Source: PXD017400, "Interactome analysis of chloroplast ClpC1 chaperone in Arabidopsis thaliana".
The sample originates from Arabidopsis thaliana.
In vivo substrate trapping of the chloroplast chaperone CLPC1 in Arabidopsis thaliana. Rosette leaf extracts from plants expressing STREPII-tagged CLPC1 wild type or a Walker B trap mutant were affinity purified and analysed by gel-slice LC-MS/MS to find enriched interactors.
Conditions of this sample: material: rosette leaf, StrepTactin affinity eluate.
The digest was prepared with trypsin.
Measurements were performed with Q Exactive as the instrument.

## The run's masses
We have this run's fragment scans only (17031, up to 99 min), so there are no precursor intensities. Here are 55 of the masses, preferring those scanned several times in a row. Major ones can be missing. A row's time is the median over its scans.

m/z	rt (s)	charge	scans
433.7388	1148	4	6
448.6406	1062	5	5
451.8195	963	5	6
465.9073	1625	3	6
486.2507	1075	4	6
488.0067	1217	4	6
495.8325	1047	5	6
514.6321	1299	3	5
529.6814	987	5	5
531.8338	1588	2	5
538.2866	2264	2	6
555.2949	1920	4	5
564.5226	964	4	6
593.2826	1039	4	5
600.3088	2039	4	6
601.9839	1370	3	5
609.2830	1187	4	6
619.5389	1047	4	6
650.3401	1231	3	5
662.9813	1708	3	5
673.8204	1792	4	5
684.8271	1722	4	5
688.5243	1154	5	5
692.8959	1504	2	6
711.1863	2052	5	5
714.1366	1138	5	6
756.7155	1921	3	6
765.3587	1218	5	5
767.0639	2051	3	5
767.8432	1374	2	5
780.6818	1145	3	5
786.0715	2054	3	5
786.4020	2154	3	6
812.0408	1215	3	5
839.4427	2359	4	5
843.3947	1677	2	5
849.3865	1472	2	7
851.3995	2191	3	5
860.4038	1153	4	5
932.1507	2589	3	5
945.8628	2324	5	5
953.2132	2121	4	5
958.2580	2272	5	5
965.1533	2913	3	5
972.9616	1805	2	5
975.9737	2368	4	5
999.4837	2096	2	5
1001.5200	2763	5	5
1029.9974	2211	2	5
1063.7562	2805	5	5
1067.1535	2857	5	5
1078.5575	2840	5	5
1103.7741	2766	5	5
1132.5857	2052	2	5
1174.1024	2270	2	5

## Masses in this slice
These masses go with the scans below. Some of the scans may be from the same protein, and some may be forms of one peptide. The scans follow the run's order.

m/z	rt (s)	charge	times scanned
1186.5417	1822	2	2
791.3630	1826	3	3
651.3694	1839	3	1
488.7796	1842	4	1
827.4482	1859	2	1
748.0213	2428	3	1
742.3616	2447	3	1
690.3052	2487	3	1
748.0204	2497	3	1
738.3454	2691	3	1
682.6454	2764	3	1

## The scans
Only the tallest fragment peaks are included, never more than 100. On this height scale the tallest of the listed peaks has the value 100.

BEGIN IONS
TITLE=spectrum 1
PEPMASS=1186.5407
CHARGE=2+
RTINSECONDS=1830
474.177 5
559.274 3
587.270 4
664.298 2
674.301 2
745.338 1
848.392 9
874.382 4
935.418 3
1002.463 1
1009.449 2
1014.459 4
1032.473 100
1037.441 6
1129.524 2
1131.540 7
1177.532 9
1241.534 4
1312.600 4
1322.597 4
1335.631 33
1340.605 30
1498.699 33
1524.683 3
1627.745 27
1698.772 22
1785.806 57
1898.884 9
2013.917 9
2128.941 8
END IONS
Assignments: y8 (664.298), y10 +PS (848.392), y11 +S (935.418), y12 +P (1032.473), y13 +V (1131.540), y15 +FG (1335.631), y16 +Y (1498.699), y17 +E (1627.745), y18 +A (1698.772), y19 +S (1785.806), y20 +I (1898.884), y21 +D (2013.917), y22 +D (2128.941), b5 (587.270), b6 +S (674.301), b7 +A (745.338), b8 +E (874.382), b9 +Y (1037.441), b11 +FG (1241.534), b12 +V (1340.605), b14 +PS (1524.683), y12-H2O (1014.459), b12-H2O (1322.597), a5 (559.274), a9 (1009.449), a12 (1312.600), precursor-H2O 2+ (1177.532)
Candidates, best first:
1. DKDDISAEYFGVPSPSGSGSSGGR | 99%

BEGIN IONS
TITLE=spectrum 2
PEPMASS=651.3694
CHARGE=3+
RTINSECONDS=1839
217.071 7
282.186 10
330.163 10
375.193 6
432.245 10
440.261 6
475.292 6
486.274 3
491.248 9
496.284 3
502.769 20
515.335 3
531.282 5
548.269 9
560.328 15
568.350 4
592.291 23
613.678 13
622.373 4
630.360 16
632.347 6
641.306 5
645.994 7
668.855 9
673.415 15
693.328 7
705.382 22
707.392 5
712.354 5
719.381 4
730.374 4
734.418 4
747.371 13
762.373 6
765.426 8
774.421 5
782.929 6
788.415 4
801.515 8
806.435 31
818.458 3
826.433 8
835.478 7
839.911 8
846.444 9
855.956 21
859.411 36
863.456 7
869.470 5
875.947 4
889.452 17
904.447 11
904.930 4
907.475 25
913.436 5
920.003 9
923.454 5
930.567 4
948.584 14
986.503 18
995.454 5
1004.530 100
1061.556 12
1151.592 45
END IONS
Assignments: y4 (491.248), y5 +T (592.291), y6 +L (705.382), y7 +T (806.435), y8 +T (907.475), y9 +P (1004.530), y9 2+ (502.769), y10 +F (1151.592), y11 2+ +K[+57.0215] (668.855), y14 2+ +FNI (855.956), y15 2+ +K (920.003), b7 (948.584), y7-H2O (788.415), y8-H2O (889.452), y9-H2O (986.503), b4-NH3 (486.274), b7-H2O (930.567)
Candidates, best first:
1. IKFNIK[+57.0215]FPTTLTSEQK | 45%
2. IK[+57.0215]FNIKFPTTLTSEQK | 15%
3. [+57.0215]-IKFNIKFPTTLTSEQK | 5%
These differ only in where the modification sits.

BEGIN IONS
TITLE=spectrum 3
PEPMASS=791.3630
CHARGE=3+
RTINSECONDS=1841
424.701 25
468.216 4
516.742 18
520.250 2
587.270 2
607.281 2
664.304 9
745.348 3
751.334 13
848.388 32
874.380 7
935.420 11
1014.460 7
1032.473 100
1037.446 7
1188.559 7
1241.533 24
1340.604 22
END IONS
Same neutral mass as scan 1, at another charge and at about the same time. Recurring here: scan 1's b8, b9, b11, b12, y8, y10, y11 and y12.
Assignments: y6 (520.250), y7 +S (607.281), y8 +G (664.304), y9 +S (751.334), y10 +P (848.388), y10 2+ (424.701), y11 +S (935.420), y11 2+ (468.216), y12 +P (1032.473), y12 2+ (516.742), y14 +GV (1188.559), b5 (587.270), b8 +SAE (874.380), b9 +Y (1037.446), b11 +FG (1241.533), b12 +V (1340.604), y12-H2O (1014.460)
Candidates, best first:
1. DKDDISAEYFGVPSPSGSGSSGGR | 99%

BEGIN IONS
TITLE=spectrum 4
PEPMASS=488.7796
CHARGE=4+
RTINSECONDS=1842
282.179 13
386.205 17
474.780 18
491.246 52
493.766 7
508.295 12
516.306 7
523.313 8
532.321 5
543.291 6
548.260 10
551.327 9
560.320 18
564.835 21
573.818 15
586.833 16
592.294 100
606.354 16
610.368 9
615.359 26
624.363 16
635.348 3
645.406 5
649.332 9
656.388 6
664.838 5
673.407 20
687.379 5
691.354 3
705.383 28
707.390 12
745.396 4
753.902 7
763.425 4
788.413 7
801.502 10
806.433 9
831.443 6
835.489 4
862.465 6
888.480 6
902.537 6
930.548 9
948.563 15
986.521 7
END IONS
Assignments: y4 (491.246), y5 +T (592.294), y6 +L (705.383), y7 +T (806.433), y13 2+ (753.902), b4 (560.320), b5 +I (673.407), b6 +K (801.502), b7 +F (948.563), b7 2+ (474.780), b8 2+ +P (523.313), b10 2+ +TT (624.363), y3-H2O (386.205), y6-H2O (687.379), y7-H2O (788.413), y9-H2O (986.521), y9-H2O 2+ (493.766), y13-NH3 2+ (745.396), b2-NH3 (282.179), b4-NH3 (543.291), b5-NH3 (656.388), b7-H2O (930.548), b9-H2O 2+ (564.835), b10-H2O 2+ (615.359), a4 (532.321), a5 (645.406)
Candidates, best first:
1. [+57.0215]-IKFNIKFPTTLTSEQK | 45%
2. IK[+57.0215]FNIKFPTTLTSEQK | 30%
These differ only in where the modification sits.

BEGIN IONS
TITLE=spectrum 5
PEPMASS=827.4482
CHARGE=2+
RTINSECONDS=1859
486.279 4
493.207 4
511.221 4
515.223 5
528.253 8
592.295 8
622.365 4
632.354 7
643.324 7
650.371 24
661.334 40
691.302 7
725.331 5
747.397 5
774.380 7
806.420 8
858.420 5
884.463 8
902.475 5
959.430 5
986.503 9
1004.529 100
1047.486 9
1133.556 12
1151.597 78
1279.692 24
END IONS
Assignments: y5 (592.295), y7 +TL (806.420), y9 +PT (1004.529), y10 +F (1151.597), y11 +K (1279.692), b5 (650.371), b5-H2O (632.354)
Candidates, best first:
1. FNIKFPTTLTSEQK | 90%

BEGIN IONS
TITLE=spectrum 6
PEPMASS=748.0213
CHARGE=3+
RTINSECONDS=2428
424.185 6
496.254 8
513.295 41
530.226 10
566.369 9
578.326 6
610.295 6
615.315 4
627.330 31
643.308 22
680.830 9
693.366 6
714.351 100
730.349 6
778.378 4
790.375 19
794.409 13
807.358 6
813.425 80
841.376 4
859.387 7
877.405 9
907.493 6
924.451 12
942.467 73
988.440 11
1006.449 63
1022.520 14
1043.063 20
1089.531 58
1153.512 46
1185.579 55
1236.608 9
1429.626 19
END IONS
Assignments: y6 (627.330), y7 +S (714.351), y8 +V (813.425), y9 +E (942.467), y10 +F (1089.531), y11 +F (1236.608), b4 (530.226), b5 +I (643.308), b6 +F (790.375), b7 +S (877.405), b8 +E (1006.449), b9 +F (1153.512), b11 +FE (1429.626), y5-NH3 (496.254), y6-NH3 (610.295), y9-H2O (924.451), b7-H2O (859.387), b8-H2O (988.440), a5 (615.315), int. EFF (424.185)
Candidates, best first:
1. NK[+57.0215]DDIFSEFFEVSNPSGPR | 40%
2. [+57.0215]-NKDDIFSEFFEVSNPSGPR | 15%
3. NKD[+57.0215]DIFSEFFEVSNPSGPR | 10%
4. NKDD[+57.0215]IFSEFFEVSNPSGPR | 10%
These differ only in where the modification sits.

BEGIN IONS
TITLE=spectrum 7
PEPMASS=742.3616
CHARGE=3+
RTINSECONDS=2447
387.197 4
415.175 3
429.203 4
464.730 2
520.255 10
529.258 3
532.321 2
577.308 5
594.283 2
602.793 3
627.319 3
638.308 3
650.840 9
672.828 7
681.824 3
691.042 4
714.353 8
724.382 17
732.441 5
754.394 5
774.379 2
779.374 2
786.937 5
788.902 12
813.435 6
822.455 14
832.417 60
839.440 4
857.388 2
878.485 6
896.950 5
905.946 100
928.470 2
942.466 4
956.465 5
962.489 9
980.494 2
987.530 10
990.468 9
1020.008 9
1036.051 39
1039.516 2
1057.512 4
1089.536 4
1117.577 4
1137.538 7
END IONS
Assignments: y8 (754.394), y12 2+ (577.308), y13 2+ +F (650.840), y14 2+ +F (724.382), y15 2+ +E (788.902), y16 2+ +S (832.417), y17 2+ +F (905.946), y18 2+ +I (962.489), y19 2+ +D (1020.008), b4 (415.175), y10-NH3 (980.494), y17-H2O 2+ (896.950)
Candidates, best first:
1. ADDIFSEFFGVSRPSGPSGPR | 90%

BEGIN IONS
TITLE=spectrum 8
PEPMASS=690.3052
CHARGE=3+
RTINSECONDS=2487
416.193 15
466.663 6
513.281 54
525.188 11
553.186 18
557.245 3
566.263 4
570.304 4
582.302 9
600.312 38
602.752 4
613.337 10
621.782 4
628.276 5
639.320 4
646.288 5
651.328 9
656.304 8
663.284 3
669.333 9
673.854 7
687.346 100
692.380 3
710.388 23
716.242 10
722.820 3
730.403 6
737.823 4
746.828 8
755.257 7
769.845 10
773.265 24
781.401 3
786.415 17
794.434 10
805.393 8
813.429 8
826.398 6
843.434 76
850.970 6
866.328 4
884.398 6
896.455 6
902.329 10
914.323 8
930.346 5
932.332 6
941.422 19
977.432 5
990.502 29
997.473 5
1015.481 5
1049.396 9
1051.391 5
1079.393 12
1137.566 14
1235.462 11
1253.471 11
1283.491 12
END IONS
Assignments: y5 (513.281), y6 +S (600.312), y7 +S (687.346), y8 +V (786.415), y9 +G (843.434), y10 +F (990.502), y11 +F (1137.566), b5 (553.186), b6 +Y (716.242), b8 +SE (932.332), b9 +F (1079.393), b11 +FG (1283.491), y6-H2O (582.302), y7-H2O (669.333), y9-NH3 (826.398), b8-H2O (914.323), a5 (525.188)
Candidates, best first:
1. NADDIYSEFFGVSSPSGPR + an aluminium ion in place of three protons (+23.958 Da) (site open) | 90%

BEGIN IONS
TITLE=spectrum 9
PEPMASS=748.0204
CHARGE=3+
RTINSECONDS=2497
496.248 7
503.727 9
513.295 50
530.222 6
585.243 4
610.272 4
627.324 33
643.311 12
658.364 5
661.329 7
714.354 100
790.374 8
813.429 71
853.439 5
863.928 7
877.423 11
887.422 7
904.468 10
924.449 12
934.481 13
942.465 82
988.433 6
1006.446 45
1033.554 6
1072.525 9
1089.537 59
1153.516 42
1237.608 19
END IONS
Assignments: y6 (627.324), y7 +S (714.354), y8 +V (813.429), y9 +E (942.465), y10 +F (1089.537), b4 (530.222), b5 +I (643.311), b6 +F (790.374), b8 +SE (1006.446), b8 2+ (503.727), b9 +F (1153.516), y5-NH3 (496.248), y9-H2O (924.449), b8-H2O (988.433)
Candidates, best first:
1. NK[+57.0215]DDIFSEFFEVSNPSGPR | 40%
2. NKDD[+57.0215]IFSEFFEVSNPSGPR | 10%
3. NKD[+57.0215]DIFSEFFEVSNPSGPR | 10%
4. [+57.0215]-NKDDIFSEFFEVSNPSGPR | 10%
These differ only in where the modification sits.

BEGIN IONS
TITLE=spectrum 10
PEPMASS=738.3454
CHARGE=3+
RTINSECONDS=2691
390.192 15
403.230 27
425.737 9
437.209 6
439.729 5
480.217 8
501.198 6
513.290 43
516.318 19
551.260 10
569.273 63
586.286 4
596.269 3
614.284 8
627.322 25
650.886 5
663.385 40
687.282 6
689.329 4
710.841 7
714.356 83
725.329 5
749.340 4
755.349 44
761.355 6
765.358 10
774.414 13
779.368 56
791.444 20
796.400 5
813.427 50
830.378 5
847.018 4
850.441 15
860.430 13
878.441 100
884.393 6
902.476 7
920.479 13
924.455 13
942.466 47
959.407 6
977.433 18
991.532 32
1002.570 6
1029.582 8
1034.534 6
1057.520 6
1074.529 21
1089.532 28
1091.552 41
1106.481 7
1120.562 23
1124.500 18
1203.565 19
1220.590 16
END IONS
Assignments: y5 (513.290), y6 +N (627.322), y7 +S (714.356), y8 +V (813.427), y9 +E (942.466), y10 +F (1089.532), b4 (501.198), b5 +I (614.284), b6 +F (761.355), b8 +SE (977.433), b9 +F (1124.500), y8-NH3 (796.400), y9-H2O (924.455), b5-H2O (596.269), b7-H2O (830.378), b8-H2O (959.407), b8-H2O 2+ (480.217), b9-H2O (1106.481), a5 (586.286)
Candidates, best first:
1. [+27.9949]-NKDDIFSEFFEVSNPSGPR | 50%
2. NK[+27.9949]DDIFSEFFEVSNPSGPR | 15%
These differ only in where the modification sits.

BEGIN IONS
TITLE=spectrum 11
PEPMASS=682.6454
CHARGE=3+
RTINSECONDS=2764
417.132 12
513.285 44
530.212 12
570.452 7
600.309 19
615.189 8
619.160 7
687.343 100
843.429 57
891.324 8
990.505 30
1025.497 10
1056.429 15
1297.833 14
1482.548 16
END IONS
Against scan 8, the neutral mass is about 22.98 Da lighter. Recurring here: scan 8's y5, y6, y7, y9 and y10. Moved by the same mass: that scan's b5 to 530.212, b9 to 1056.429.
Assignments: y5 (513.285), y6 +S (600.309), y7 +S (687.343), y9 +GV (843.429), y10 +F (990.505), b4 (417.132), b5 +I (530.212), b9 (1056.429), b8-H2O (891.324)
Candidates, best first:
1. N[+0.9840]ADDIYSEFFGVSSPSGPR | 85%

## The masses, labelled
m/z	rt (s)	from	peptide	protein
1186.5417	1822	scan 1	DKDDISAEYFGVPSPSGSGSSGGR	At2g20550 (Q9SIL4)
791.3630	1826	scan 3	DKDDISAEYFGVPSPSGSGSSGGR	At2g20550 (Q9SIL4)
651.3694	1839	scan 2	IKFNIK[+57.0215]FPTTLTSEQK (only a guess)	At2g20550 (Q9SIL4), if the peptide is right
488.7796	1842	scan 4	[+57.0215]-IKFNIKFPTTLTSEQK (only a guess)	At2g20550 (Q9SIL4), if the peptide is right
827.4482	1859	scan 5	FNIKFPTTLTSEQK	At2g20550 (Q9SIL4)
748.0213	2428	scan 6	NK[+57.0215]DDIFSEFFEVSNPSGPR (only a guess)	At2g20550 (Q9SIL4), if the peptide is right
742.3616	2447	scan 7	ADDIFSEFFGVSRPSGPSGPR	At2g20550 (Q9SIL4)
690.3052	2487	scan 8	NADDIYSEFFGVSSPSGPR plus an aluminium ion in place of three protons (+23.958 Da), site not determined	At2g20550 (Q9SIL4)
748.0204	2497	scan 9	NK[+57.0215]DDIFSEFFEVSNPSGPR (only a guess)	At2g20550 (Q9SIL4), if the peptide is right
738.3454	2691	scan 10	[+27.9949]-NKDDIFSEFFEVSNPSGPR (only a guess)	At2g20550 (Q9SIL4), if the peptide is right
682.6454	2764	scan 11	N[+0.9840]ADDIYSEFFGVSSPSGPR	At2g20550 (Q9SIL4)

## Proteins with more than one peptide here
- Scans 1, 3, 5, 7, 8 and 11: 4 peptides of At2g20550 (At2g20550, Q9SIL4). These scans cover residues 7-46, 66-89 and 263-276 of its 284 residues. Scans 2, 4, 6, 9 and 10 may belong here too.